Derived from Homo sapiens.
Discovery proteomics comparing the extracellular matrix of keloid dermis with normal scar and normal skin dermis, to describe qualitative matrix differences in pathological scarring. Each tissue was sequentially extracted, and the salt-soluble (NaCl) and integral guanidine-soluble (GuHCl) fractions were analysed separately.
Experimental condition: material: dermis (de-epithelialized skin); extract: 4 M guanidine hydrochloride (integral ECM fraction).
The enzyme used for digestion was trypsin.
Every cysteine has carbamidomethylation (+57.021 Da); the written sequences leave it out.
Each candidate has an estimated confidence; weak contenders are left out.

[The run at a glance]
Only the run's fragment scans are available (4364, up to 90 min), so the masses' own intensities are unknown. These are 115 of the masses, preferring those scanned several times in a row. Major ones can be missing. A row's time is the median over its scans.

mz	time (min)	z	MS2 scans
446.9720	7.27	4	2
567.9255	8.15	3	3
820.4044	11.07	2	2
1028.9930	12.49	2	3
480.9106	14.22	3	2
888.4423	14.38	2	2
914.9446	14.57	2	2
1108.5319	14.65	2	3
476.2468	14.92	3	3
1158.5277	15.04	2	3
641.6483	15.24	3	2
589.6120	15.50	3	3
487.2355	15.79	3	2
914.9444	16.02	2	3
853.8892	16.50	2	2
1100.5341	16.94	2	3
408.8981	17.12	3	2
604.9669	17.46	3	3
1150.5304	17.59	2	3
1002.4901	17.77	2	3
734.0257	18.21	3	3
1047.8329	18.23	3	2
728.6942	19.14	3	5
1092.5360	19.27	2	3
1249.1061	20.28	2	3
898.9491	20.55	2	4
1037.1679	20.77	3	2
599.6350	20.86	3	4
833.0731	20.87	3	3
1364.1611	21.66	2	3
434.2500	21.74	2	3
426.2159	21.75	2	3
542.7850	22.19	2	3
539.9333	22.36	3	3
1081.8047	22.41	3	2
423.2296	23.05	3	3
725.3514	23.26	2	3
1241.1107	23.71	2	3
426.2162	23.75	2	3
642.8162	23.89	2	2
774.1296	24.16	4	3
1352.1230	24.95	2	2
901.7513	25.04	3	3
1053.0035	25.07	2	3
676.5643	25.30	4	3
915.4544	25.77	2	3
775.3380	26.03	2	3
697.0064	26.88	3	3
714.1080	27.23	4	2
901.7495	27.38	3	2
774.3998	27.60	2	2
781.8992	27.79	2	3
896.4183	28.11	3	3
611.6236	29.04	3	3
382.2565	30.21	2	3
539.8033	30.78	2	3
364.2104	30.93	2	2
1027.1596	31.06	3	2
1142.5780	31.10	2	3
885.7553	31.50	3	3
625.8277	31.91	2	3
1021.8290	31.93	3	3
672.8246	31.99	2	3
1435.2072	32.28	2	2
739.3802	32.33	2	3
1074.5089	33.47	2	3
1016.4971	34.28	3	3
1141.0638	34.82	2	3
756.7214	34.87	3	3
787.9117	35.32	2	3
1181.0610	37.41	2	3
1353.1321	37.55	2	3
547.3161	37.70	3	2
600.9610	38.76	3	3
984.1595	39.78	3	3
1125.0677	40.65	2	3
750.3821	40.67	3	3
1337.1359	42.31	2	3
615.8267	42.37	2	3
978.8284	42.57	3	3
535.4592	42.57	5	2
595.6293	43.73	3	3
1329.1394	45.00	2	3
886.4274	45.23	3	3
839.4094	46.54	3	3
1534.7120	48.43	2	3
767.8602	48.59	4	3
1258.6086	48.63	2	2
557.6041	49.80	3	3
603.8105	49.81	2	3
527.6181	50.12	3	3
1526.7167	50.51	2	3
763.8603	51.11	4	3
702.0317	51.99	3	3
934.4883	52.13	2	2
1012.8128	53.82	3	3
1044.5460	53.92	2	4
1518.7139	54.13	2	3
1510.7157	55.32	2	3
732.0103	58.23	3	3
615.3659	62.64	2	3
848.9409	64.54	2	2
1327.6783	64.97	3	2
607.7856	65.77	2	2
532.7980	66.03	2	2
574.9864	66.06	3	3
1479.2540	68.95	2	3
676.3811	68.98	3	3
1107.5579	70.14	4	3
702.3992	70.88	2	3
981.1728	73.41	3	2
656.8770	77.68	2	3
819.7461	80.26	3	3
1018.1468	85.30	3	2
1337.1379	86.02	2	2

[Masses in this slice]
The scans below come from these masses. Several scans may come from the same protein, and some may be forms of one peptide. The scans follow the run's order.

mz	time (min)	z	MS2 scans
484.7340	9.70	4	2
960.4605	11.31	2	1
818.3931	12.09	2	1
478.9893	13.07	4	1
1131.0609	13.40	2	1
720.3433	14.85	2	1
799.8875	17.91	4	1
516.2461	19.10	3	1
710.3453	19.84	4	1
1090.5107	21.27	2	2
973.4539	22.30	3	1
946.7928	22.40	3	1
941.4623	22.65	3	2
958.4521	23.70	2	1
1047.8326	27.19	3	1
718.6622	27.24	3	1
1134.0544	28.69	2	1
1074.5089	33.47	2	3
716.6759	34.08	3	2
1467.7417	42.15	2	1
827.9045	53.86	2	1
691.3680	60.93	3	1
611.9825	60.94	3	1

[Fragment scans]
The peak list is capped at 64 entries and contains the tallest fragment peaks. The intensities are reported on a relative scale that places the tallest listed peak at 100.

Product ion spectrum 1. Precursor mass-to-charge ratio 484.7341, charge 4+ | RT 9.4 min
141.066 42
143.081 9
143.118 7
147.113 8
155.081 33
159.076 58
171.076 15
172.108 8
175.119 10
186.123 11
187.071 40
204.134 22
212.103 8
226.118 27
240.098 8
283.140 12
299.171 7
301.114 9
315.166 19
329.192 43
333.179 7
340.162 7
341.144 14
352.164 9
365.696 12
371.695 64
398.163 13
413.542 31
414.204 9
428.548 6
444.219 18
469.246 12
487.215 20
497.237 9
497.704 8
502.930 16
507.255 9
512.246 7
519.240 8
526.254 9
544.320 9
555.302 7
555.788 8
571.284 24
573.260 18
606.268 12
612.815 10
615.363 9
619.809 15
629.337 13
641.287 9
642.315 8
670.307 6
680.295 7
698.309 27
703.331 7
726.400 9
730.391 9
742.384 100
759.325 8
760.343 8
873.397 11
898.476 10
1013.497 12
Marked peaks: 175.119 = y1, 329.192 = y3, 444.219 = y4, 629.337 = y6, 742.384 = y7, 371.695 = y7²⁺, 898.476 = y9, 1013.497 = y10, 507.255 = y10²⁺, 571.284 = y12²⁺, 619.809 = y13²⁺, 413.542 = y13³⁺, 487.215 = b5, 641.287 = b7, 698.309 = b8, 283.140 = b3-H2O, 340.162 = b4-H2O, 341.144 = b4-NH3, 171.076 = b4-NH3²⁺, 680.295 = b8-H2O, 155.081 = internal-PG, 159.076 = internal-GE-CO, 186.123 = internal-KG, 187.071 = internal-GE, 212.103 = internal-PGG, 226.118 = internal-PGA, 299.171 = internal-P[Oxidation]GK, 301.114 = internal-GADG, 315.166 = internal-KGE, 398.163 = internal-PGADG, 497.237 = internal-PGADGV
Rank 1: GDKGEPGGPGADGVP[Oxidation]GKDGPR
Conf.: fairly high

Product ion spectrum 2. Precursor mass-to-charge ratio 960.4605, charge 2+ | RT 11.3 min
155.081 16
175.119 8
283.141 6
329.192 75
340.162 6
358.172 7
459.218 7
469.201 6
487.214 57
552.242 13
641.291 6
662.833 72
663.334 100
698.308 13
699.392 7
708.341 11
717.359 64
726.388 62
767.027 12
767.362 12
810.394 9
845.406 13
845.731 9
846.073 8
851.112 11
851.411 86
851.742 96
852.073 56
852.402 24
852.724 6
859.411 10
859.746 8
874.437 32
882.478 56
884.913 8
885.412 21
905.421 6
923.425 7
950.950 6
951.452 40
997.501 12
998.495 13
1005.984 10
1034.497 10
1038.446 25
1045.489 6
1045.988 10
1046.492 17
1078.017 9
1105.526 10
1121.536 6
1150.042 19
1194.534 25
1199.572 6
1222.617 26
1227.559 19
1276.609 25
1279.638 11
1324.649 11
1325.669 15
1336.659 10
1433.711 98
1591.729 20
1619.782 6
Relative to scan 1, the neutral mass is about 16.00 Da lighter. The peaks in common include scan 1's b5, b7, b8, y1 and y3. Moved by the same mass: scan 1's y7 to 726.388, y9 to 882.478, y10 to 997.501.
Marked peaks: 175.119 = y1, 329.192 = y3, 726.388 = y7, 882.478 = y9, 997.501 = y10, 1222.617 = y13, 1279.638 = y14, 1336.659 = y15, 1433.711 = y16, 717.359 = y16²⁺, 1619.782 = y18, 810.394 = y18²⁺, 874.437 = y19²⁺, 358.172 = b4, 487.214 = b5, 641.291 = b7, 698.308 = b8, 923.425 = b11, 1038.446 = b12, 1194.534 = b14, 1591.729 = b18, 283.141 = b3-H2O, 340.162 = b4-H2O, 469.201 = b5-H2O, 459.218 = a5, 951.452 = p-H2O²⁺, 155.081 = internal-PG
Rank 1: GDKGEPGGPGADGVPGKDGPR
Conf.: high

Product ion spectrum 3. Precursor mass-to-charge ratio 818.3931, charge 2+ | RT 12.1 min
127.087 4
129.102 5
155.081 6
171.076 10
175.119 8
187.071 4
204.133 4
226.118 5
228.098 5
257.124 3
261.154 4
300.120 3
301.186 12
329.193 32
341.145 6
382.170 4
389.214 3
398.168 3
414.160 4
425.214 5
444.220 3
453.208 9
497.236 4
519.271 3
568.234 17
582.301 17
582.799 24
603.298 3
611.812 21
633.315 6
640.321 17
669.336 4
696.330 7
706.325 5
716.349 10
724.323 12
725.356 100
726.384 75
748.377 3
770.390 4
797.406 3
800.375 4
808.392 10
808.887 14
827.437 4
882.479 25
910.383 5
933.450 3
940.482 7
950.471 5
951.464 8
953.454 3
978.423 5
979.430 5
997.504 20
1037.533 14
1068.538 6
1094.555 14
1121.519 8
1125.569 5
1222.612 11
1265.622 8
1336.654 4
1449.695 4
Compared with scan 1, the neutral mass is about 300.14 Da lighter. Shared peaks include that scan's y1, y3 and y4.
Marked peaks: 175.119 = y1, 329.193 = y3, 444.220 = y4, 726.384 = y7, 882.479 = y9, 997.504 = y10, 1068.538 = y11, 1125.569 = y12, 1222.612 = y13, 611.812 = y13²⁺, 640.321 = y14²⁺, 1336.654 = y15, 1449.695 = y16, 725.356 = y16²⁺, 187.071 = b2, 300.120 = b3, 414.160 = b5, 568.234 = b7, 910.383 = b11, 603.298 = y13-NH3²⁺, 716.349 = y16-H2O²⁺, 127.087 = internal-GP-CO, 155.081 = internal-GP, 171.076 = internal-P[Oxidation]G, 226.118 = internal-PGA, 228.098 = internal-P[Oxidation]GG, 341.145 = internal-PGAD, 382.170 = internal-P[Oxidation]GGPG, 398.168 = internal-PGADG, 453.208 = internal-P[Oxidation]GGPGA, 497.236 = internal-PGADGV
Rank 1: GEP[Oxidation]GGPGADGVPGKDGPR
Conf.: fairly high

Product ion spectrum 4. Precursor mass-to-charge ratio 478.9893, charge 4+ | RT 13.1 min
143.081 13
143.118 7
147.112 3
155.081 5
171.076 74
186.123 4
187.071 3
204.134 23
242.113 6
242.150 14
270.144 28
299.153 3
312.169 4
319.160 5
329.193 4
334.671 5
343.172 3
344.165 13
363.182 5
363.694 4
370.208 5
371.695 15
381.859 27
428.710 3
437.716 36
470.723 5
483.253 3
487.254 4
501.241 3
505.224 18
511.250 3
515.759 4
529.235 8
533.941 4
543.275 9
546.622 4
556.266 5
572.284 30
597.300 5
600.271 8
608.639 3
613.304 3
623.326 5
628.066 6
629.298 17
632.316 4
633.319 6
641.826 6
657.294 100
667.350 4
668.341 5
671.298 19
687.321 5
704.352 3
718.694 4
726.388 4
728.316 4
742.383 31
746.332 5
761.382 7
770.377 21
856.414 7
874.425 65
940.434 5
Marked peaks: 147.112 = y1, 204.134 = y2, 319.160 = y3, 505.224 = y5, 633.319 = y6, 704.352 = y7, 761.382 = y8, 874.425 = y9, 437.716 = y9²⁺, 487.254 = y10²⁺, 515.759 = y11²⁺, 572.284 = y12²⁺, 381.859 = y12³⁺, 187.071 = b2, 343.172 = b3, 529.235 = b5, 600.271 = b6, 657.294 = b7, 770.377 = b8, 470.723 = b10²⁺, 186.123 = y2-H2O, 344.165 = y7-NH3²⁺, 856.414 = y9-H2O, 428.710 = y9-H2O²⁺, 501.241 = a5, 629.298 = a7, 742.383 = a8, 143.081 = internal-P[Oxidation]G-CO, 171.076 = internal-P[Oxidation]G, 242.113 = internal-P[Oxidation]GA, 242.150 = internal-AGI, 270.144 = internal-P[Oxidation]GV, 370.208 = internal-P[Oxidation]GAK, 511.250 = internal-P[Oxidation]GVP[Oxidation]GA
Rank 1: GERGEAGIP[Oxidation]GVP[Oxidation]GAKGEDGK
Conf.: fairly high

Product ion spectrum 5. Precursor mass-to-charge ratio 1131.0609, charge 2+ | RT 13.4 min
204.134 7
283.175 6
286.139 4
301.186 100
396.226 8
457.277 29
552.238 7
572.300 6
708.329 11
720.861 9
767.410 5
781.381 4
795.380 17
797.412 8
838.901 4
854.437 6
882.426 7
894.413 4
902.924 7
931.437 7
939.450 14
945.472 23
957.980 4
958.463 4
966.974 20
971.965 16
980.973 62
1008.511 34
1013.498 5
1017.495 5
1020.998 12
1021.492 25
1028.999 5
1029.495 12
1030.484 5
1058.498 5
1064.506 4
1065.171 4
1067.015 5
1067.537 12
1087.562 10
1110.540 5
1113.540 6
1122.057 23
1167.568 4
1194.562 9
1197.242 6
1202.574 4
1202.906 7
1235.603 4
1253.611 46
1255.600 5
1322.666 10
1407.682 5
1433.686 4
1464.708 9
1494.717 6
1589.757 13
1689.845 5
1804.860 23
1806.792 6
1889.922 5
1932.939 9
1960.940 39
Marked peaks: 204.134 = y2, 301.186 = y3, 457.277 = y5, 572.300 = y6, 797.412 = y9, 854.437 = y10, 1008.511 = y12, 1194.562 = y14, 1322.666 = y15, 1494.717 = y17, 1889.922 = y21, 945.472 = y21²⁺, 1017.495 = y23²⁺, 767.410 = b9, 939.450 = b11, 1067.537 = b12, 1253.611 = b14, 1407.682 = b16, 1464.708 = b17, 781.381 = b18²⁺, 1804.860 = b21, 902.924 = b21²⁺, 931.437 = b22²⁺, 1960.940 = b23, 980.973 = b23²⁺, 1029.495 = b24²⁺, 283.175 = y3-H2O, 1235.603 = b14-H2O, 894.413 = b21-NH3²⁺, 971.965 = b23-H2O²⁺, 1932.939 = a23, 1122.057 = p-H2O²⁺, 396.226 = internal-P[Oxidation]GPK
Rank 1: GGLGSP[Oxidation]GPKGDKGEPGGPGADGVPGK
Conf.: medium

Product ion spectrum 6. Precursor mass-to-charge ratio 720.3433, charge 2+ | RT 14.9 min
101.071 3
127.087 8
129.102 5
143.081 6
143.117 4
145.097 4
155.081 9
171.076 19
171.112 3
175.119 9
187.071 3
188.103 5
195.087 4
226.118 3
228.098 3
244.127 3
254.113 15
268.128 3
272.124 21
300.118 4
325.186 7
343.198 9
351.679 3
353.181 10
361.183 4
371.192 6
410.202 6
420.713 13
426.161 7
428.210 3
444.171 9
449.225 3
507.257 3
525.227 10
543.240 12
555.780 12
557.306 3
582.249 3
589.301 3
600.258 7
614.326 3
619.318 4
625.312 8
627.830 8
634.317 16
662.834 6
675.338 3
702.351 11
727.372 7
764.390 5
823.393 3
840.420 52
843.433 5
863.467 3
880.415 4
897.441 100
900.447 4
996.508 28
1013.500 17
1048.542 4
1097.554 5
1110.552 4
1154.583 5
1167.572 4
Marked peaks: 175.119 = y1, 361.183 = y3, 557.306 = y5, 614.326 = y6, 727.372 = y7, 840.420 = y8, 420.713 = y8²⁺, 897.441 = y9, 449.225 = y9²⁺, 996.508 = y10, 1097.554 = y11, 1154.583 = y12, 634.317 = y13²⁺, 444.171 = b5, 543.240 = b6, 600.258 = b7, 823.393 = y8-NH3, 880.415 = y9-NH3, 625.312 = y13-H2O²⁺, 426.161 = b5-H2O, 525.227 = b6-H2O, 582.249 = b7-H2O, 127.087 = internal-GP-CO, 143.081 = internal-P[Oxidation]G-CO, 155.081 = internal-GP, 171.076 = internal-P[Oxidation]G, 187.071 = internal-GE, 254.113 = internal-P[Oxidation]GT-H2O, 268.128 = internal-P[Oxidation]GP, 272.124 = internal-P[Oxidation]GT, 371.192 = internal-P[Oxidation]GTV, 428.210 = internal-P[Oxidation]GTVG
Rank 1: GDP[Oxidation]GTVGP[Oxidation]P[Oxidation]GPVGER
Conf.: fairly high

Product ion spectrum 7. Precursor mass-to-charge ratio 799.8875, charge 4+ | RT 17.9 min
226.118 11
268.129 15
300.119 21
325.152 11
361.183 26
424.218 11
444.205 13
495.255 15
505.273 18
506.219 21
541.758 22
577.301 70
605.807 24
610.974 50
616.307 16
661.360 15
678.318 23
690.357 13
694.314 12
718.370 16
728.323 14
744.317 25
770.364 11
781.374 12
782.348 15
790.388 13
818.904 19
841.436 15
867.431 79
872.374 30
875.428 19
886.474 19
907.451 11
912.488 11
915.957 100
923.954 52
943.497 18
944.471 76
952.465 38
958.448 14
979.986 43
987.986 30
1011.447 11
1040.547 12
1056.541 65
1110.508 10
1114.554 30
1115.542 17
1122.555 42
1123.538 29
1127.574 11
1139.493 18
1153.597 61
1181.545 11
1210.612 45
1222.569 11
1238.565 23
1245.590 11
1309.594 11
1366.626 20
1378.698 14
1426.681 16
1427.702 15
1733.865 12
Marked peaks: no assignments
Rank 1: none found

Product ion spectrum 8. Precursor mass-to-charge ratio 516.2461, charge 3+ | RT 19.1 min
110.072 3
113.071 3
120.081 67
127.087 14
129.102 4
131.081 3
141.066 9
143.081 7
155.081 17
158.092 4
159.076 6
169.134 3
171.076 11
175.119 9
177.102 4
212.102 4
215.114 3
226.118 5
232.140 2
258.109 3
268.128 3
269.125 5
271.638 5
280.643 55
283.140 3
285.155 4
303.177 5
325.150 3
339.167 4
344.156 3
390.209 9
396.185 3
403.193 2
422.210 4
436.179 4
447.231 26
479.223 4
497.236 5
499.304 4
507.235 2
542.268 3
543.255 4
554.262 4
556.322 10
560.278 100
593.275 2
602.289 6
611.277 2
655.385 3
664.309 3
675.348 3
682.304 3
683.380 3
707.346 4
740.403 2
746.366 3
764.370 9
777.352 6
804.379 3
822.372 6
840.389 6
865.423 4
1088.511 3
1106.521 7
Marked peaks: 175.119 = y1, 232.140 = y2, 303.177 = y3, 390.209 = y4, 447.231 = y5, 560.278 = y6, 280.643 = y6²⁺, 707.346 = y7, 764.370 = y8, 865.423 = y9, 497.236 = y11²⁺, 1106.521 = y12, 602.289 = y13²⁺, 159.076 = b2, 344.156 = b4, 554.262 = b6, 611.277 = b7, 840.389 = b10, 158.092 = y1-NH3, 215.114 = y2-NH3, 542.268 = y6-H2O, 543.255 = y6-NH3, 271.638 = y6-H2O²⁺, 1088.511 = y12-H2O, 141.066 = b2-H2O, 269.125 = b3-H2O, 664.309 = b8-H2O, 822.372 = b10-H2O, 131.081 = a2, 127.087 = internal-GP-CO, 143.081 = internal-P[Oxidation]G-CO, 155.081 = internal-GP, 171.076 = internal-P[Oxidation]G, 258.109 = internal-P[Oxidation]GS, 268.128 = internal-GPP[Oxidation], 283.140 = internal-QGP, 325.150 = internal-GPP[Oxidation]G, 339.167 = internal-PP[Oxidation]GA, 396.185 = internal-QGPP[Oxidation], 120.081 = immonium F
Rank 1: GTQGPP[Oxidation]GATGFP[Oxidation]GSAGR
Conf.: fairly high

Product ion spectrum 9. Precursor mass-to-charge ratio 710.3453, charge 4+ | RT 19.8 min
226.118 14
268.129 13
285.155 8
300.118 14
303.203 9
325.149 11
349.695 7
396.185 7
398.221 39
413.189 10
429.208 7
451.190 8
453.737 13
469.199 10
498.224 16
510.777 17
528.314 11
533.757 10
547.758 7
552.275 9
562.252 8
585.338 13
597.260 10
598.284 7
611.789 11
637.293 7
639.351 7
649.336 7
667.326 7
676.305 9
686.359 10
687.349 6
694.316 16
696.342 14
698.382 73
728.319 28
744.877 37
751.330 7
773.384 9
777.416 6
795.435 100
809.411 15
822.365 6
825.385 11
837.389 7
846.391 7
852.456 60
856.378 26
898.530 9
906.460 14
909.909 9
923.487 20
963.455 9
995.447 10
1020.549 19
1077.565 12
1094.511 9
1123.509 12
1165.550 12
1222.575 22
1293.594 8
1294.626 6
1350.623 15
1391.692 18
Marked peaks: 303.203 = y3, 528.314 = y5, 585.338 = y6, 698.382 = y7, 349.695 = y7²⁺, 795.435 = y8, 398.221 = y8²⁺, 852.456 = y9, 923.487 = y10, 1020.549 = y11, 510.777 = y11²⁺, 1077.565 = y12, 1391.692 = y16, 696.342 = y16²⁺, 744.877 = y17²⁺, 773.384 = y18²⁺, 856.378 = b10, 1123.509 = b13, 562.252 = b13²⁺, 1222.575 = b14, 611.789 = b14²⁺, 1293.594 = b15, 1350.623 = b16, 909.909 = b22²⁺, 906.460 = y10-NH3, 453.737 = y10-NH3²⁺, 687.349 = y16-H2O²⁺, 226.118 = internal-PQ, 268.129 = internal-GPP[Oxidation], 285.155 = internal-QGV, 300.118 = internal-P[Oxidation]GE, 325.149 = internal-GGPP[Oxidation], 396.185 = internal-P[Oxidation]GPQ, 552.275 = internal-P[Oxidation]GPQGV
Rank 1: GAP[Oxidation]GEKGEGGPP[Oxidation]GVAGPP[Oxidation]GGSGPAGPP[Oxidation]GPQGVK
Conf.: very low

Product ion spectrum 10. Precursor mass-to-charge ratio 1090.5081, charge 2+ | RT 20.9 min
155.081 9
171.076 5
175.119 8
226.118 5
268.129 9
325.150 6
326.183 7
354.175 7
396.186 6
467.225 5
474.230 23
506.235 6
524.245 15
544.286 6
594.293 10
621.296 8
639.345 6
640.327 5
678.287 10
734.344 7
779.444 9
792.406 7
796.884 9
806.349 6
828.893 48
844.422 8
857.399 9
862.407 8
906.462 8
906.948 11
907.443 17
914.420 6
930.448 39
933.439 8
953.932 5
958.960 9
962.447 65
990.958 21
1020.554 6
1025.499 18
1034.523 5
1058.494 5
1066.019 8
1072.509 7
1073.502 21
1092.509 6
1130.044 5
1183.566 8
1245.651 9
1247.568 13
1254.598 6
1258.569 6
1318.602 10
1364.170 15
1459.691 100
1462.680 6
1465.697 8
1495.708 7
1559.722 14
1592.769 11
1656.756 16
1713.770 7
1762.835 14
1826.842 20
Marked peaks: 175.119 = y1, 474.230 = y4, 678.287 = y6, 806.349 = y7, 1247.568 = y12, 1318.602 = y13, 1656.756 = y17, 828.893 = y17²⁺, 1713.770 = y18, 857.399 = y18²⁺, 1826.842 = y19, 962.447 = y20²⁺, 990.958 = y21²⁺, 354.175 = b5, 467.225 = b6, 524.245 = b7, 621.296 = b8, 734.344 = b9, 862.407 = b11, 933.439 = b12, 1559.722 = b19, 1025.499 = y10-CH4SO, 1183.566 = y12-CH4SO, 1254.598 = y13-CH4SO, 1495.708 = y16-CH4SO, 1592.769 = y17-CH4SO, 796.884 = y17-CH4SO²⁺, 1762.835 = y19-CH4SO, 930.448 = y20-CH4SO²⁺, 953.932 = y20-NH3²⁺, 958.960 = y21-CH4SO²⁺, 506.235 = b7-H2O, 1073.502 = b14-H2O, 326.183 = a5, 155.081 = internal-GP, 171.076 = internal-P[Oxidation]G, 226.118 = internal-AGP, 268.129 = internal-GPP[Oxidation], 325.150 = internal-GPP[Oxidation]G
Rank 1: GAAGPP[Oxidation]GPP[Oxidation]GAAGTP[Oxidation]GLQGM[Oxidation]P[Oxidation]GER
Conf.: medium

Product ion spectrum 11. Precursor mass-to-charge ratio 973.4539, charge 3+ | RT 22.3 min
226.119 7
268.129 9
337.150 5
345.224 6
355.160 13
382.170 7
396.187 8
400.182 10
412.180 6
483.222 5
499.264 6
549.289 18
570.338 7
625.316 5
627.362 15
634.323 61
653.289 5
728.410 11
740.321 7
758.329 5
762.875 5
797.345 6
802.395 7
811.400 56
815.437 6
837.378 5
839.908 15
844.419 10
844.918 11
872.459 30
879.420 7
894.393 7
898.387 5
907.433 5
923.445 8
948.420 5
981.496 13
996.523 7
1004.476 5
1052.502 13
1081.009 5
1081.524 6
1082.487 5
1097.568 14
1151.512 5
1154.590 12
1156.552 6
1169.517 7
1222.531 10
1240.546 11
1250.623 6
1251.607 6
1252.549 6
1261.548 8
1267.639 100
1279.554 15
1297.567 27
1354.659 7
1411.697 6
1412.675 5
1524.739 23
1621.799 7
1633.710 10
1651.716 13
Marked peaks: 345.224 = y3, 570.338 = y5, 627.362 = y6, 728.410 = y7, 815.437 = y8, 872.459 = y9, 1097.568 = y11, 549.289 = y11²⁺, 1154.590 = y12, 1267.639 = y13, 634.323 = y13²⁺, 1354.659 = y14, 1411.697 = y15, 1524.739 = y16, 762.875 = y16²⁺, 1621.799 = y17, 811.400 = y17²⁺, 839.908 = y18²⁺, 1052.502 = y23²⁺, 1081.009 = y24²⁺, 400.182 = b5, 758.329 = b9, 1082.487 = b13, 1169.517 = b14, 1240.546 = b15, 1297.567 = b16, 1651.716 = b20, 1250.623 = y13-NH3, 625.316 = y13-H2O²⁺, 802.395 = y17-H2O²⁺, 382.170 = b5-H2O, 653.289 = b8-H2O, 740.321 = b9-H2O, 797.345 = b10-H2O, 894.393 = b11-H2O, 1151.512 = b14-H2O, 1222.531 = b15-H2O, 1279.554 = b16-H2O, 1633.710 = b20-H2O, 226.119 = internal-PQ, 268.129 = internal-GPP[Oxidation], 355.160 = internal-SGPP[Oxidation], 396.187 = internal-P[Oxidation]GPQ, 483.222 = internal-PP[Oxidation]GSAG
Rank 1: GPTGSP[Oxidation]GTSGPP[Oxidation]GSAGPP[Oxidation]GSP[Oxidation]GPQGSTGPQGIR
Conf.: medium

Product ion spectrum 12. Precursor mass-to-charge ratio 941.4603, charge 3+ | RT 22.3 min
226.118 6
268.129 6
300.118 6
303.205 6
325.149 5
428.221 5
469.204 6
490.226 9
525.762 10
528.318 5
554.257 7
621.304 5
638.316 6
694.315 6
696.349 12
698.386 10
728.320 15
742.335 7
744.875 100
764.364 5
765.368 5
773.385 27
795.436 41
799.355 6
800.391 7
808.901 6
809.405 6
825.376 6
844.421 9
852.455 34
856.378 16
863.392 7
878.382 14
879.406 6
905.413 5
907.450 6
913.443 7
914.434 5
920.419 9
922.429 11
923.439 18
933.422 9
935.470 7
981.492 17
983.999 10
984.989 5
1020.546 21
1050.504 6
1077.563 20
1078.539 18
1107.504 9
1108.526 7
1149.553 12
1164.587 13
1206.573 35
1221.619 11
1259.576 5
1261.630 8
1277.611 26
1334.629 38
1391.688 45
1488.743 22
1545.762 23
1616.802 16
Marked peaks: 303.205 = y3, 528.318 = y5, 698.386 = y7, 795.436 = y8, 852.455 = y9, 1020.546 = y11, 1077.563 = y12, 1221.619 = y14, 1391.688 = y16, 696.349 = y16²⁺, 1488.743 = y17, 744.875 = y17²⁺, 1545.762 = y18, 773.385 = y18²⁺, 1616.802 = y19, 808.901 = y19²⁺, 935.470 = y22²⁺, 983.999 = y23²⁺, 742.335 = b8, 799.355 = b9, 856.378 = b10, 1107.504 = b13, 554.257 = b13²⁺, 1206.573 = b14, 1277.611 = b15, 1334.629 = b16, 800.391 = y19-NH3²⁺, 226.118 = internal-PQ, 268.129 = internal-GPP[Oxidation], 300.118 = internal-P[Oxidation]GE, 325.149 = internal-GPP[Oxidation]G, 469.204 = internal-PP[Oxidation]GGSG, 809.405 = y19²⁺+i
Rank 1: GAP[Oxidation]GEKGEGGPPGVAGPP[Oxidation]GGSGPAGPP[Oxidation]GPQGVK
Conf.: low

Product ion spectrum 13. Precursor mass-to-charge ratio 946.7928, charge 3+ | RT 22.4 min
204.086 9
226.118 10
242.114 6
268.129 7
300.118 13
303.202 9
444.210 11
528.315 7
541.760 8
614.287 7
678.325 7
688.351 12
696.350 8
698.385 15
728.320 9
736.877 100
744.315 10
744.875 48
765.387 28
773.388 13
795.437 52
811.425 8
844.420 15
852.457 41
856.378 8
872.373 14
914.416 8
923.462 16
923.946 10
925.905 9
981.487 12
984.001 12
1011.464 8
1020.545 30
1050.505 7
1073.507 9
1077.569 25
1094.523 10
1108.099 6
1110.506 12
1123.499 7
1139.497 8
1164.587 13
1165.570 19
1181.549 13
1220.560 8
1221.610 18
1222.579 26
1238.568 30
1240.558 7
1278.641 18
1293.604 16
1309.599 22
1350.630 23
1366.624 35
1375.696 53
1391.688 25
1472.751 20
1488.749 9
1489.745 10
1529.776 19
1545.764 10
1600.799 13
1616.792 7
Marked peaks: 303.202 = y3, 528.315 = y5, 698.385 = y7, 795.437 = y8, 852.457 = y9, 1020.545 = y11, 1077.569 = y12, 1164.587 = y13, 1221.610 = y14, 1278.641 = y15, 1391.688 = y16, 696.350 = y16²⁺, 1488.749 = y17, 744.875 = y17²⁺, 1545.764 = y18, 773.388 = y18²⁺, 1616.792 = y19, 242.114 = b3, 856.378 = b10, 1123.499 = b13, 1222.579 = b14, 1293.604 = b15, 1350.630 = b16, 226.118 = internal-PQ, 268.129 = internal-GPP[Oxidation], 300.118 = internal-P[Oxidation]GE, 444.210 = internal-EKGE, 1489.745 = y17+i
Rank 1: GAP[Oxidation]GEKGEGGPP[Oxidation]GVAGPP[Oxidation]GGSGPAGPP[Oxidation]GPQGVK
Conf.: low
Other contenders: GAP[Oxidation]GEKGEGGP[Oxidation]P[Oxidation]GVAGPPGGSGPAGPP[Oxidation]GPQGVK (very low); GAP[Oxidation]GEKGEGGPP[Oxidation]GVAGP[Oxidation]PGGSGPAGPP[Oxidation]GPQGVK (very low)

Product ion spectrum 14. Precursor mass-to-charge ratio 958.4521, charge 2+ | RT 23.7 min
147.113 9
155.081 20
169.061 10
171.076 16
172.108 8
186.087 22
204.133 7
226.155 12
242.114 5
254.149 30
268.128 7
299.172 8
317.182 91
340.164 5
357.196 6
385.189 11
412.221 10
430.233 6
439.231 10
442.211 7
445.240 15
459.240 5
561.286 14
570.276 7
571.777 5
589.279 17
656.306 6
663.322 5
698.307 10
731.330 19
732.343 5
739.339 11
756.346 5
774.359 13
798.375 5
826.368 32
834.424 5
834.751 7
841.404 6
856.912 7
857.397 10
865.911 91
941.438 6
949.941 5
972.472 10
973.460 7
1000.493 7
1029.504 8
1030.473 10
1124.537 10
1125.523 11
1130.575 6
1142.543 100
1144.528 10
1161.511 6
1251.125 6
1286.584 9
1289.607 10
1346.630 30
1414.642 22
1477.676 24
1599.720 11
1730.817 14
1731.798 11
Marked peaks: 147.113 = y1, 204.133 = y2, 317.182 = y3, 445.240 = y5, 731.330 = y8, 972.472 = y10, 1029.504 = y11, 1142.543 = y12, 571.777 = y12²⁺, 1289.607 = y13, 1346.630 = y14, 1477.676 = y15, 739.339 = y15²⁺, 1730.817 = y18, 865.911 = y18²⁺, 186.087 = b2, 340.164 = b4, 439.231 = b5, 570.276 = b6, 774.359 = b8, 1599.720 = b17, 299.172 = y3-H2O, 656.306 = y7-H2O, 1124.537 = y12-H2O, 1125.523 = y12-NH3, 856.912 = y18-H2O²⁺, 857.397 = y18-NH3²⁺, 169.061 = b2-NH3, 756.346 = b8-H2O, 949.941 = p-NH3²⁺, 155.081 = internal-PG, 171.076 = internal-P[Oxidation]G, 242.114 = internal-GAP[Oxidation], 254.149 = internal-PGV, 385.189 = internal-PGVM, 412.221 = internal-P[Oxidation]GP[Oxidation]K, 442.211 = internal-PGVMG, 589.279 = internal-PGVMGF
Rank 1: GQPGVMGFP[Oxidation]GP[Oxidation]KGNDGAP[Oxidation]GK
Conf.: medium

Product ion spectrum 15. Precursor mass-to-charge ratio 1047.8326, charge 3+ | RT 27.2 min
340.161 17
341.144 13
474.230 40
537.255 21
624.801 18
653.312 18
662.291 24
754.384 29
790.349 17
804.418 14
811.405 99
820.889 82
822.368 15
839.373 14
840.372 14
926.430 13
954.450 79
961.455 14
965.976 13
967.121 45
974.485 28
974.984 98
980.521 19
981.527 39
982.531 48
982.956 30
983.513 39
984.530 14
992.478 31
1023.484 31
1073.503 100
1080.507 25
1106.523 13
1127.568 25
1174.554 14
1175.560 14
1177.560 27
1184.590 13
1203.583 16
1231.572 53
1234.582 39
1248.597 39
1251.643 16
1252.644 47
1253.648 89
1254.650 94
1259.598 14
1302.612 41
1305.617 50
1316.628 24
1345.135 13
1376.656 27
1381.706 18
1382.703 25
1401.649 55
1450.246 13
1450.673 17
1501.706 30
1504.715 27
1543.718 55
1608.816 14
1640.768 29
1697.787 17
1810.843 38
Marked peaks: 474.230 = y4, 662.291 = y6, 790.349 = y7, 1073.503 = y10, 537.255 = y10²⁺, 1174.554 = y11, 1231.572 = y12, 1302.612 = y13, 1543.718 = y16, 1640.768 = y17, 820.889 = y17²⁺, 1697.787 = y18, 1810.843 = y19, 954.450 = y20²⁺, 982.956 = y21²⁺, 1203.583 = y27²⁺, 1316.628 = y29²⁺, 1345.135 = y30²⁺, 1401.649 = y31²⁺, 340.161 = b5, 1106.523 = b14, 1177.560 = b15, 1234.582 = b16, 1501.706 = b19, 341.144 = internal-GPEG, 1175.560 = y11+i
Rank 1: GGAGPP[Oxidation]GPEGGKGAAGPP[Oxidation]GPP[Oxidation]GAAGTP[Oxidation]GLQGMP[Oxidation]GER
Conf.: very low

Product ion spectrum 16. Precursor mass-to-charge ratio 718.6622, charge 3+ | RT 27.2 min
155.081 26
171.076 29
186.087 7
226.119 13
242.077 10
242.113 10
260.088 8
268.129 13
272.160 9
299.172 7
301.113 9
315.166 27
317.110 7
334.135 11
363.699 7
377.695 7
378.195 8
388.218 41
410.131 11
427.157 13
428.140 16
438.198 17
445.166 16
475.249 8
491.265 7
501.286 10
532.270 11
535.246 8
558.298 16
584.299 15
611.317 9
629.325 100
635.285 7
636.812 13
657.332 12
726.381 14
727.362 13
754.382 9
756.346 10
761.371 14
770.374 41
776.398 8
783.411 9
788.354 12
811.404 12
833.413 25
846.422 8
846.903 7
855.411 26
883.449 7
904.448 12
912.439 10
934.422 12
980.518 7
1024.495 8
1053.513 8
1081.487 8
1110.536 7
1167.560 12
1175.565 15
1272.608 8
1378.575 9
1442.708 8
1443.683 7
Marked peaks: 388.218 = y4, 475.249 = y5, 532.270 = y6, 629.325 = y7, 315.166 = y7²⁺, 776.398 = y8, 833.413 = y9, 904.448 = y10, 1175.565 = y13, 1272.608 = y14, 636.812 = y14²⁺, 1442.708 = y16, 770.374 = y17²⁺, 855.411 = y19²⁺, 260.088 = b3, 317.110 = b4, 445.166 = b5, 1378.575 = b16, 611.317 = y7-H2O, 761.371 = y17-H2O²⁺, 846.903 = y19-NH3²⁺, 242.077 = b3-H2O, 427.157 = b5-H2O, 428.140 = b5-NH3, 155.081 = internal-GP, 171.076 = internal-P[Oxidation]G, 186.087 = internal-GQ, 242.113 = internal-QP[Oxidation], 268.129 = internal-P[Oxidation]GP, 301.113 = internal-DGQ, 438.198 = internal-P[Oxidation]GPP[Oxidation]G, 535.246 = internal-P[Oxidation]GPP[Oxidation]GP
Rank 1: GSDGQP[Oxidation]GPP[Oxidation]GPP[Oxidation]GTAGFPGSP[Oxidation]GAK
Conf.: medium

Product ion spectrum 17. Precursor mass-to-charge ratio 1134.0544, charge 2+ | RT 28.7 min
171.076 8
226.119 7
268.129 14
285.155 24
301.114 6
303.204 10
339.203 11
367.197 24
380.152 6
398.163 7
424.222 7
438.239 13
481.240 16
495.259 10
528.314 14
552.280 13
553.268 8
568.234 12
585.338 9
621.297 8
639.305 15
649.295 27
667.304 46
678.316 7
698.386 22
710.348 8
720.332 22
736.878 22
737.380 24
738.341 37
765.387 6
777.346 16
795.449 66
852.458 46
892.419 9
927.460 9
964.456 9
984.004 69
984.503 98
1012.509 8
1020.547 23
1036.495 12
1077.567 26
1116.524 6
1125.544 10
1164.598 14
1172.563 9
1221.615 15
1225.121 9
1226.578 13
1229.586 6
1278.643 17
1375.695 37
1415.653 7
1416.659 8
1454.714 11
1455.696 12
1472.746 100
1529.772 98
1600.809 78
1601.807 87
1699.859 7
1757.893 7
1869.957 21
Marked peaks: 303.204 = y3, 528.314 = y5, 585.338 = y6, 698.386 = y7, 852.458 = y9, 1020.547 = y11, 1077.567 = y12, 1164.598 = y13, 1221.615 = y14, 1278.643 = y15, 1375.695 = y16, 1472.746 = y17, 736.878 = y17²⁺, 1529.772 = y18, 765.387 = y18²⁺, 1600.809 = y19, 1699.859 = y20, 1869.957 = y22, 984.004 = y23²⁺, 1012.509 = y24²⁺, 301.114 = b4, 398.163 = b5, 568.234 = b7, 667.304 = b8, 738.341 = b9, 892.419 = b11, 1415.653 = b18, 380.152 = b5-H2O, 649.295 = b8-H2O, 720.332 = b9-H2O, 777.346 = b10-H2O, 639.305 = a8, 710.348 = a9, 1125.544 = p-NH3²⁺, 171.076 = internal-P[Oxidation]G, 226.119 = internal-PQ, 268.129 = internal-GPP[Oxidation], 285.155 = internal-QGV, 367.197 = internal-PP[Oxidation]GV, 495.259 = internal-PP[Oxidation]GVAG, 552.280 = internal-P[Oxidation]GPQGV, 737.380 = y17²⁺+i, 984.503 = y23²⁺+i, 1416.659 = b18+i, 1601.807 = y19+i
Rank 1: GEGGPP[Oxidation]GVAGPPGGSGPAGPP[Oxidation]GPQGVK
Conf.: medium

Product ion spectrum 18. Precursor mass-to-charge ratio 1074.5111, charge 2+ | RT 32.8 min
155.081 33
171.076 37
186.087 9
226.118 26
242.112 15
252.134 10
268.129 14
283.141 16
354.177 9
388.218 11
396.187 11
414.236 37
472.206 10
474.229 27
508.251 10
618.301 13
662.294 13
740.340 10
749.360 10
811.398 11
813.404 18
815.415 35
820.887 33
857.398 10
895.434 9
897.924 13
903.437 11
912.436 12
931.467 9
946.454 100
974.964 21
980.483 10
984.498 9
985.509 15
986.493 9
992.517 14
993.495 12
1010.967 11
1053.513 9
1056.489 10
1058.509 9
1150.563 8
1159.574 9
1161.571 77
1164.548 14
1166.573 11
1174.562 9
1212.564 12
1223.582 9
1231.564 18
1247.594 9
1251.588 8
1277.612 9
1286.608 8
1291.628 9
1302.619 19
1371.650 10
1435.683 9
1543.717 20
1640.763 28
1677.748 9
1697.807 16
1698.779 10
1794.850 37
Marked peaks: 474.229 = y4, 662.294 = y6, 903.437 = y8, 1174.562 = y11, 1231.564 = y12, 1302.619 = y13, 1543.717 = y16, 1640.763 = y17, 820.887 = y17²⁺, 1697.807 = y18, 1794.850 = y19, 897.924 = y19²⁺, 946.454 = y20²⁺, 974.964 = y21²⁺, 354.177 = b5, 508.251 = b7, 1056.489 = y10-NH3, 226.118 = internal-AGP, 242.112 = internal-P[Oxidation]GA, 252.134 = internal-GPP, 268.129 = internal-GPP[Oxidation]
Rank 1: GAAGPPGPP[Oxidation]GAAGTP[Oxidation]GLQGMP[Oxidation]GER
Conf.: medium

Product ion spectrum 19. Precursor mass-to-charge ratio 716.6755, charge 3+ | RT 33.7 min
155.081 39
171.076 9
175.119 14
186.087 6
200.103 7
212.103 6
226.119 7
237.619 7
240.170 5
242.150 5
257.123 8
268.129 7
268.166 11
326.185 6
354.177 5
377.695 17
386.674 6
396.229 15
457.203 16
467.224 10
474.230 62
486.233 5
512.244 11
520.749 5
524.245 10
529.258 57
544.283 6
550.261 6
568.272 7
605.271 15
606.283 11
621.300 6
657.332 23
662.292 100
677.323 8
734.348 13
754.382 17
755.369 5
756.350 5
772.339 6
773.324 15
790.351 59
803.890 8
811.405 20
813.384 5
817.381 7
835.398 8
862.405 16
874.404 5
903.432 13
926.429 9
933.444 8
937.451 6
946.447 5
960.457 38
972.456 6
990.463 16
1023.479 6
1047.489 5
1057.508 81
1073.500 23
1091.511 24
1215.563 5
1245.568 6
Marked peaks: 175.119 = y1, 474.230 = y4, 237.619 = y4²⁺, 605.271 = y5, 662.292 = y6, 790.351 = y7, 903.432 = y8, 960.457 = y9, 1057.508 = y10, 529.258 = y10²⁺, 946.447 = y20²⁺, 200.103 = b3, 257.123 = b4, 354.177 = b5, 467.224 = b6, 524.245 = b7, 621.300 = b8, 734.348 = b9, 862.405 = b11, 933.444 = b12, 990.463 = b13, 1091.511 = b14, 457.203 = y4-NH3, 772.339 = y7-H2O, 773.324 = y7-NH3, 386.674 = y7-H2O²⁺, 520.749 = y10-NH3²⁺, 803.890 = y17-H2O²⁺, 937.451 = y20-H2O²⁺, 972.456 = b13-H2O, 1073.500 = b14-H2O, 326.185 = a5, 155.081 = internal-GP, 171.076 = internal-P[Oxidation]G, 186.087 = internal-QG, 226.119 = internal-AGP, 242.150 = internal-LQ, 268.129 = internal-GPP[Oxidation], 268.166 = internal-PGL
Rank 1: GAAGPP[Oxidation]GPP[Oxidation]GAAGTPGLQGMP[Oxidation]GER
Conf.: medium

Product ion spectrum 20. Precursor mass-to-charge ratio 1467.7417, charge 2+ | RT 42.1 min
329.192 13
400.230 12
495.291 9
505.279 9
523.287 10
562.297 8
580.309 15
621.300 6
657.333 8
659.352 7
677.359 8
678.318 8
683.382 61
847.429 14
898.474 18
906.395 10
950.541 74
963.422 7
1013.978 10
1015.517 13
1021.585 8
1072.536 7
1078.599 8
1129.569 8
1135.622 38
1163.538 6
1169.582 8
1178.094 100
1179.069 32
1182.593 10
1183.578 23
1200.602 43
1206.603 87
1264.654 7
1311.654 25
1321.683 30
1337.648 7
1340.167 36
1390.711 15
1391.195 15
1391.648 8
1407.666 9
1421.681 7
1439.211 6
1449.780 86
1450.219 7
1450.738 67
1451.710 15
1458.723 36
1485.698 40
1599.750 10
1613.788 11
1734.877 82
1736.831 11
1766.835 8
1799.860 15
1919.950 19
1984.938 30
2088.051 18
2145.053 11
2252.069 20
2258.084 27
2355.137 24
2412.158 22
Marked peaks: 329.192 = y3, 400.230 = y4, 683.382 = y7, 950.541 = y10, 1021.585 = y11, 1078.599 = y12, 1135.622 = y13, 1264.654 = y14, 1321.683 = y15, 1449.780 = y16, 1734.877 = y19, 1919.950 = y21, 2088.051 = y23, 2145.053 = y24, 2258.084 = y25, 1129.569 = y25²⁺, 2355.137 = y26, 1178.094 = y26²⁺, 2412.158 = y27, 1206.603 = y27²⁺, 1311.654 = y29²⁺, 1340.167 = y30²⁺, 1390.711 = y31²⁺, 1439.211 = y32²⁺, 523.287 = b6, 580.309 = b7, 677.359 = b8, 847.429 = b10, 1015.517 = b12, 1072.536 = b13, 1200.602 = b14, 1485.698 = b17, 1613.788 = b18, 1799.860 = b20, 1984.938 = b23, 2252.069 = b26, 1169.582 = y26-NH3²⁺, 505.279 = b6-H2O, 562.297 = b7-H2O, 659.352 = b8-H2O, 1182.593 = b14-H2O, 1183.578 = b14-NH3, 495.291 = a6, 1458.723 = p-H2O²⁺
Rank 1: GPTGPIGPP[Oxidation]GPAGQP[Oxidation]GDKGEGGAPGLP[Oxidation]GIAGPR
Conf.: medium

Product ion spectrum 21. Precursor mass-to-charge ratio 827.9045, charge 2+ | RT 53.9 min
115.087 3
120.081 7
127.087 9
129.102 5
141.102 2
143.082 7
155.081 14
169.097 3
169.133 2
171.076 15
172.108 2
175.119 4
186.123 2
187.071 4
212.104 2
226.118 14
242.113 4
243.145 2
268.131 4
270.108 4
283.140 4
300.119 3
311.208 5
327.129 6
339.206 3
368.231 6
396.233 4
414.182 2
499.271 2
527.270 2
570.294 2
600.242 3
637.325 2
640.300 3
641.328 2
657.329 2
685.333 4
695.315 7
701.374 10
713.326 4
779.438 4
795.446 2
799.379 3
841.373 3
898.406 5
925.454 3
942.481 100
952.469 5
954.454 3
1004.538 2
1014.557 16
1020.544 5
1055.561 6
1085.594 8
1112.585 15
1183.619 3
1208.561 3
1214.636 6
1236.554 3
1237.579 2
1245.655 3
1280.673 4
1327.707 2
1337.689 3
Marked peaks: 175.119 = y1, 701.374 = y7, 942.481 = y10, 1055.561 = y11, 1112.585 = y12, 1183.619 = y13, 1280.673 = y14, 1337.689 = y15, 187.071 = b2, 600.242 = b7, 713.326 = b8, 925.454 = y10-NH3, 695.315 = b8-H2O, 685.333 = a8, 141.102 = internal-PA-CO, 143.082 = internal-P[Oxidation]G-CO, 169.097 = internal-PA, 171.076 = internal-P[Oxidation]G, 226.118 = internal-GPA, 242.113 = internal-P[Oxidation]GA, 283.140 = internal-GPAG
Rank 1: GEMGPAGIP[Oxidation]GAPGLMGAR
Conf.: low
Other contenders: GEMGPAGIPGAPGLM[Oxidation]GAR (very low)
Likely also present: GPGDLEAPSNLVISER/2 at m/z 827.43, with 155.081 = b2, 212.104 = b3, 327.129 = b4, 1014.557 = y9, 1085.594 = y10, 1214.636 = y11

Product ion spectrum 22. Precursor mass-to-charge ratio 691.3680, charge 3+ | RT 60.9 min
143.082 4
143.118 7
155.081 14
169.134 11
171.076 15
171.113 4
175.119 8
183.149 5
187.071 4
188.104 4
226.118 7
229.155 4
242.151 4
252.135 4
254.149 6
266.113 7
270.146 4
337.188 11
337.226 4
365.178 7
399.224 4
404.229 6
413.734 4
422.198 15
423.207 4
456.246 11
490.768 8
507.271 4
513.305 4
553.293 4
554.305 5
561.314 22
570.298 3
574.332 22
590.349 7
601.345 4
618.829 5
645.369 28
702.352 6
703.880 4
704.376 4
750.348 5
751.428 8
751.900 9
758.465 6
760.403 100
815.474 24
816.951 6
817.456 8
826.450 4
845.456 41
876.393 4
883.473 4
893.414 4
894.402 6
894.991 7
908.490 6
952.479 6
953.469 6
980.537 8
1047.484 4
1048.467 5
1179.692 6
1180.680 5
Marked peaks: 175.119 = y1, 404.229 = y4, 574.332 = y6, 645.369 = y7, 758.465 = y8, 815.474 = y9, 513.305 = y11²⁺, 1179.692 = y13, 590.349 = y13²⁺, 751.428 = y17²⁺, 893.414 = b11, 1047.484 = b13, 876.393 = b11-NH3, 226.118 = internal-PGA, 242.151 = internal-GIA, 252.135 = internal-GPP
Rank 1: GSP[Oxidation]GAQGPPGAPGPLGIAGITGAR
Conf.: very low

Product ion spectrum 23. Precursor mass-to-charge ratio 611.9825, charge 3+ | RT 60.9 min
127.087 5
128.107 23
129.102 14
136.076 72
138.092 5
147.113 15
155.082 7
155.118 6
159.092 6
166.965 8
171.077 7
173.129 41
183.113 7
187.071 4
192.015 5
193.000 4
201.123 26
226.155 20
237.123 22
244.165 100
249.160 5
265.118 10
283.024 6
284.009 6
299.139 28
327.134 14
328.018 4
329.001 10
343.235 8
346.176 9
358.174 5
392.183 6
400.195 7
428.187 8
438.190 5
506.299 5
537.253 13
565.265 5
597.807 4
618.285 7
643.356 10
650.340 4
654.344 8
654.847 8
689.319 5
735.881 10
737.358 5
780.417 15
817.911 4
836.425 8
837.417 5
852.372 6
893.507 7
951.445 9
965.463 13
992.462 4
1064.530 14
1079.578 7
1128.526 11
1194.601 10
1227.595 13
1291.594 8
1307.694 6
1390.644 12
Marked peaks: 147.113 = y1, 244.165 = y2, 343.235 = y3, 506.299 = y4, 643.356 = y5, 780.417 = y6, 893.507 = y7, 1079.578 = y8, 1194.601 = y9, 597.807 = y9²⁺, 1307.694 = y10, 654.344 = y10²⁺, 735.881 = y11²⁺, 201.123 = b2, 129.102 = y1-H2O, 226.155 = y2-H2O, 183.113 = b2-H2O, 346.176 = b3-H2O, 737.358 = b6-H2O, 173.129 = a2, 237.123 = internal-TY-CO, 265.118 = internal-TY, 299.139 = internal-YY-CO, 327.134 = internal-YY, 392.183 = internal-YLD, 400.195 = internal-HYV, 438.190 = internal-HHY, 136.076 = immonium Y, 159.092 = immonium W, 654.847 = y10²⁺+i
Rank 1: VTYYLDWIHHYVPK
Conf.: high

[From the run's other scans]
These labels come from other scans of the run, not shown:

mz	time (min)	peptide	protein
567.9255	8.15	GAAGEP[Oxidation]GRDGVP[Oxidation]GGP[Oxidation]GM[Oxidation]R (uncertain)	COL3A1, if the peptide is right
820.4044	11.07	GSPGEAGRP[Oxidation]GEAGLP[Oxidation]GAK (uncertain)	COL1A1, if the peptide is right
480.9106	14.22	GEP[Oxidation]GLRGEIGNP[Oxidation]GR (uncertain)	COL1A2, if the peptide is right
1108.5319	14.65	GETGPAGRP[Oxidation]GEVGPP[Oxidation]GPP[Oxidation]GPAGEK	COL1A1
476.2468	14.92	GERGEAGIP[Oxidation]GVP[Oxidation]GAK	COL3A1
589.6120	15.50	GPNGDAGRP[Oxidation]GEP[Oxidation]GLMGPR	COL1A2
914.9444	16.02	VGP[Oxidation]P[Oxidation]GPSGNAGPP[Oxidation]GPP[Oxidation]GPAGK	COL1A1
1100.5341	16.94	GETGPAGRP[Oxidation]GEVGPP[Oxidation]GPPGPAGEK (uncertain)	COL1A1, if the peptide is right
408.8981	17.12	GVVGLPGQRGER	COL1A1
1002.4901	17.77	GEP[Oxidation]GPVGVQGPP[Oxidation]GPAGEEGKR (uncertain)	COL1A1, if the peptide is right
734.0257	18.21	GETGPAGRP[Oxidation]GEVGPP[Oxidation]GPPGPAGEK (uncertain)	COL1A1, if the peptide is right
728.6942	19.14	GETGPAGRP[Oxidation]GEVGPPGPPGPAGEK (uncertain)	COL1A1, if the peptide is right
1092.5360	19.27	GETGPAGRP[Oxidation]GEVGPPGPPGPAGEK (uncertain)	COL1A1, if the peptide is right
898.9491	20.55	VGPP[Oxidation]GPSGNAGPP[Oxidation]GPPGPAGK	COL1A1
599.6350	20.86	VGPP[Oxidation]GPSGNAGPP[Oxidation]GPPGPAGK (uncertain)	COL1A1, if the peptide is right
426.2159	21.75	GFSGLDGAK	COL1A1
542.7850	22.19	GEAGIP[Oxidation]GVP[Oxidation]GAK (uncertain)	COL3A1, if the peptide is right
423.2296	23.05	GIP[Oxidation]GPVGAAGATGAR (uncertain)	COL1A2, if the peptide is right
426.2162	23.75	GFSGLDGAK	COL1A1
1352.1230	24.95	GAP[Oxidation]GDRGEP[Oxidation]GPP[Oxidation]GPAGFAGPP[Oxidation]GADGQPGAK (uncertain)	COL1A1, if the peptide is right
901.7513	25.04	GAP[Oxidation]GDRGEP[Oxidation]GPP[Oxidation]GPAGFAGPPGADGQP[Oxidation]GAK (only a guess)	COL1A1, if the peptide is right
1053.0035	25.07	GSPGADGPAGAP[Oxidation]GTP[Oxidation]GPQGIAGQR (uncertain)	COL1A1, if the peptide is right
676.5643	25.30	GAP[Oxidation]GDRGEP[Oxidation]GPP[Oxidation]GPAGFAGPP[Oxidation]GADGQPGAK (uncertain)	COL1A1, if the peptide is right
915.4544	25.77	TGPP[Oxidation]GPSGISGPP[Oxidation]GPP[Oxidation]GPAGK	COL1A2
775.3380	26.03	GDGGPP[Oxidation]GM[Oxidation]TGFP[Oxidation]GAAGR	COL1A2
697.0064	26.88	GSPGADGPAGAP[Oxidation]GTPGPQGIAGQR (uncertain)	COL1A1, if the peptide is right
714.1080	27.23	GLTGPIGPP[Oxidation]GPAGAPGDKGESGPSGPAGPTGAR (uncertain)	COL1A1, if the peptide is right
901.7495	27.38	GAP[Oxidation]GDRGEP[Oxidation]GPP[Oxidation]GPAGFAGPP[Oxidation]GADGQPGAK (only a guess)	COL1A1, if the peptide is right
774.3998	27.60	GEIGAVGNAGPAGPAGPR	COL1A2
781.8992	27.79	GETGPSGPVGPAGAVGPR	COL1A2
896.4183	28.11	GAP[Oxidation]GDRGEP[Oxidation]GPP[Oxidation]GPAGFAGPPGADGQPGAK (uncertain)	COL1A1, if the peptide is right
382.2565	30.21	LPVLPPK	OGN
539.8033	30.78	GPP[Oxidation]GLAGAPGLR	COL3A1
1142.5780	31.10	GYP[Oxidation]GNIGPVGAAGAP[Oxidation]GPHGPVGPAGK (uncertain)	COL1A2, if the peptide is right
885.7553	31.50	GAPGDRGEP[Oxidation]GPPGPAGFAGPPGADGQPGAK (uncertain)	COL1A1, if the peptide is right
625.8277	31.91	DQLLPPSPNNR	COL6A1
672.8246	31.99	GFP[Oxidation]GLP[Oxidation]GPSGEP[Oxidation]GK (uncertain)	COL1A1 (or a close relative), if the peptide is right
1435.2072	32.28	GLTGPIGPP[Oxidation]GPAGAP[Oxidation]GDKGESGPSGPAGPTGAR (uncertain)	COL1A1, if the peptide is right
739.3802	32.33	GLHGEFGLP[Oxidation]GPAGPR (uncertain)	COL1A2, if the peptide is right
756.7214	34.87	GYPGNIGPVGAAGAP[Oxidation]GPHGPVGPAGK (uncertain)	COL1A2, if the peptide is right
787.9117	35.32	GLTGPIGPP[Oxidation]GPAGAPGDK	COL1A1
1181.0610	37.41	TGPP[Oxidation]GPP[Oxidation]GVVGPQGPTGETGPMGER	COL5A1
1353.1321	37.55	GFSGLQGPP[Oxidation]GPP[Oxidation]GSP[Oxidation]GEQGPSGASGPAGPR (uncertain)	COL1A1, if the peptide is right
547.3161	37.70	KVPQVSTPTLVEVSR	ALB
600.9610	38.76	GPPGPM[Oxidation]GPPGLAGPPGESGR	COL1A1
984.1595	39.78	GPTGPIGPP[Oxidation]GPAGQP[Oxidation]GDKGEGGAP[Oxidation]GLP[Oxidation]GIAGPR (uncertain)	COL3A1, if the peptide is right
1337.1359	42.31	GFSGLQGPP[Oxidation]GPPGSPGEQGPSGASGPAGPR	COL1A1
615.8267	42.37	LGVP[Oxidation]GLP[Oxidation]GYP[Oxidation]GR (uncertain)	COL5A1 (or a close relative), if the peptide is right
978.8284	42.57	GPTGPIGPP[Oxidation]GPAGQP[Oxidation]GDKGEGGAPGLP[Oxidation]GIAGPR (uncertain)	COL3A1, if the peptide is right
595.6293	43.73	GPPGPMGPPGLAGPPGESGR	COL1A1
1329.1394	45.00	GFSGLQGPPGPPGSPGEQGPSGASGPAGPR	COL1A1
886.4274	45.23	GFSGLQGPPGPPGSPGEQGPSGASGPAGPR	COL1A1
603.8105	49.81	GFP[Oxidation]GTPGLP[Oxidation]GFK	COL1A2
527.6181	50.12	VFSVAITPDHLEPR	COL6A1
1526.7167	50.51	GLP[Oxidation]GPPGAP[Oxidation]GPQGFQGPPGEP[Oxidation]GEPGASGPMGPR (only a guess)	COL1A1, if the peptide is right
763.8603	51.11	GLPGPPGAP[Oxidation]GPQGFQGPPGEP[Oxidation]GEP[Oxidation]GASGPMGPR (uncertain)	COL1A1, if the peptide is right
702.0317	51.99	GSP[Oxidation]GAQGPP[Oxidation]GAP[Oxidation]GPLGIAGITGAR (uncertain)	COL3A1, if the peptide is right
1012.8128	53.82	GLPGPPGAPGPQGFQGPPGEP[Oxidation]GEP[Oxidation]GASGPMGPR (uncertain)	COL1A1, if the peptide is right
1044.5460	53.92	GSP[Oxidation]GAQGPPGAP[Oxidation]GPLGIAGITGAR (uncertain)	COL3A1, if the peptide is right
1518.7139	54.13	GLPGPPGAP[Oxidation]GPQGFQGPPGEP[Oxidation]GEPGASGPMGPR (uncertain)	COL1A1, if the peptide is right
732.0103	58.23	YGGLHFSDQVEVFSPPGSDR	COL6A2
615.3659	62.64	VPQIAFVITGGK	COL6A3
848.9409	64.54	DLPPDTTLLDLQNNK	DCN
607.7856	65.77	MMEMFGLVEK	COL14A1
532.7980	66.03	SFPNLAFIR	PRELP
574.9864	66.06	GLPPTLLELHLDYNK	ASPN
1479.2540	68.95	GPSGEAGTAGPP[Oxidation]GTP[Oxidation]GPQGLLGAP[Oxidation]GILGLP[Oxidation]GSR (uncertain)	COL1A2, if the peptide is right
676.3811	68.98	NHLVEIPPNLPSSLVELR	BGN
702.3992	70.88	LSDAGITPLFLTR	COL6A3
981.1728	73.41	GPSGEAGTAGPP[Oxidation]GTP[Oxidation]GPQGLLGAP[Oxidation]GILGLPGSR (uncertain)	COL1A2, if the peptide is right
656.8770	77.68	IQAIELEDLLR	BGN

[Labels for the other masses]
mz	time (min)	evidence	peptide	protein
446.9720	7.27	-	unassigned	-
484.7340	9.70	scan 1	GDKGEPGGPGADGVP[Oxidation]GKDGPR	COL3A1
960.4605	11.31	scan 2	GDKGEPGGPGADGVPGKDGPR	COL3A1
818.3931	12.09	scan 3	GEP[Oxidation]GGPGADGVPGKDGPR	COL3A1
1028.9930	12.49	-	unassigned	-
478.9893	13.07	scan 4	GERGEAGIP[Oxidation]GVP[Oxidation]GAKGEDGK	COL3A1
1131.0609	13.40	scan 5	GGLGSP[Oxidation]GPKGDKGEPGGPGADGVPGK (uncertain)	COL3A1, if the peptide is right
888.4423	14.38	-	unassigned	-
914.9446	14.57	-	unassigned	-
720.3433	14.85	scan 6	GDP[Oxidation]GTVGP[Oxidation]P[Oxidation]GPVGER	COL5A2
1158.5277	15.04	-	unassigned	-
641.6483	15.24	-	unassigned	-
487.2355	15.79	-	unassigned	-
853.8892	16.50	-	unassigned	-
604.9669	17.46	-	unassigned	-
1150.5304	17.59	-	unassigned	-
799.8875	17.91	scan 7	unassigned	-
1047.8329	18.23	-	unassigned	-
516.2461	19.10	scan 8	GTQGPP[Oxidation]GATGFP[Oxidation]GSAGR	COL5A2
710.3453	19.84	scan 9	GAP[Oxidation]GEKGEGGPP[Oxidation]GVAGPP[Oxidation]GGSGPAGPP[Oxidation]GPQGVK (only a guess)	COL3A1, if the peptide is right
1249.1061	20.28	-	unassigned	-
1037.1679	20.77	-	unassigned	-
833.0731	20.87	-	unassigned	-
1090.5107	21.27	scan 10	GAAGPP[Oxidation]GPP[Oxidation]GAAGTP[Oxidation]GLQGM[Oxidation]P[Oxidation]GER (uncertain)	COL3A1, if the peptide is right
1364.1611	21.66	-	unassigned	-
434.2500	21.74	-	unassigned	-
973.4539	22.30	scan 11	GPTGSP[Oxidation]GTSGPP[Oxidation]GSAGPP[Oxidation]GSP[Oxidation]GPQGSTGPQGIR (uncertain)	COL5A2, if the peptide is right
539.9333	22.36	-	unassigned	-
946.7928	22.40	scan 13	GAP[Oxidation]GEKGEGGPP[Oxidation]GVAGPP[Oxidation]GGSGPAGPP[Oxidation]GPQGVK (only a guess)	COL3A1, if the peptide is right
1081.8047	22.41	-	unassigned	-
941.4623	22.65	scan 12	GAP[Oxidation]GEKGEGGPPGVAGPP[Oxidation]GGSGPAGPP[Oxidation]GPQGVK (uncertain)	COL3A1, if the peptide is right
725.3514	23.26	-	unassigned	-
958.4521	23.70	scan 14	GQPGVMGFP[Oxidation]GP[Oxidation]KGNDGAP[Oxidation]GK (uncertain)	COL3A1, if the peptide is right
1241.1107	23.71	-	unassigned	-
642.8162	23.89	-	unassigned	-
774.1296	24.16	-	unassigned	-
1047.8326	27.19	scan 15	GGAGPP[Oxidation]GPEGGKGAAGPP[Oxidation]GPP[Oxidation]GAAGTP[Oxidation]GLQGMP[Oxidation]GER (only a guess)	COL3A1, if the peptide is right
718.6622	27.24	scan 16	GSDGQP[Oxidation]GPP[Oxidation]GPP[Oxidation]GTAGFPGSP[Oxidation]GAK (uncertain)	COL3A1, if the peptide is right
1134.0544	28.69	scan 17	GEGGPP[Oxidation]GVAGPPGGSGPAGPP[Oxidation]GPQGVK (uncertain)	COL3A1, if the peptide is right
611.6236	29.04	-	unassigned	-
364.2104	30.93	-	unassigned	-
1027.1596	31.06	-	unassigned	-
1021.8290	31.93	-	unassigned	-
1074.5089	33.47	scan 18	GAAGPPGPP[Oxidation]GAAGTP[Oxidation]GLQGMP[Oxidation]GER (uncertain)	COL3A1, if the peptide is right
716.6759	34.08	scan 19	GAAGPP[Oxidation]GPP[Oxidation]GAAGTPGLQGMP[Oxidation]GER (uncertain)	COL3A1, if the peptide is right
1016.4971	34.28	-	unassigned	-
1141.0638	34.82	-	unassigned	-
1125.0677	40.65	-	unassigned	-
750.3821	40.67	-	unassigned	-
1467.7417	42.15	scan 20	GPTGPIGPP[Oxidation]GPAGQP[Oxidation]GDKGEGGAPGLP[Oxidation]GIAGPR (uncertain)	COL3A1, if the peptide is right
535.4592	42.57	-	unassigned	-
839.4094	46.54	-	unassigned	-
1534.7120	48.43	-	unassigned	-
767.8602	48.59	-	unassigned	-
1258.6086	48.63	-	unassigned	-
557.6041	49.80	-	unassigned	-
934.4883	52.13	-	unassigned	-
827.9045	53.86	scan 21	GEMGPAGIP[Oxidation]GAPGLMGAR (site uncertain)	COL3A1
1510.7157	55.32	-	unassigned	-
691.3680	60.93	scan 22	GSP[Oxidation]GAQGPPGAPGPLGIAGITGAR (only a guess)	COL3A1, if the peptide is right
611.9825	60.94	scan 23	VTYYLDWIHHYVPK	TPSB2 (or a close relative)
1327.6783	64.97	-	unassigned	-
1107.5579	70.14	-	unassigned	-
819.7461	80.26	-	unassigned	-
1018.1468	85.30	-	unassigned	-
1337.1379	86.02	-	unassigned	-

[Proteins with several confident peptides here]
- Scans 1, 2, 3, 4 and 21: 4 peptides of Collagen alpha-1(III) chain (COL3A1, P02461). These scans cover residues 396-413, 447-466 and 741-761 of its 1466 residues. Scans 5, 9, 10, 12, 13, 14, 15, 16, 17, 18, 19, 20 and 22 may belong here too.
- Scans 6 and 8: 2 peptides of Collagen alpha-2(V) chain (COL5A2, P05997). These scans cover residues 507-521 and 900-916 of its 1499 residues. Scan 11 may belong here too.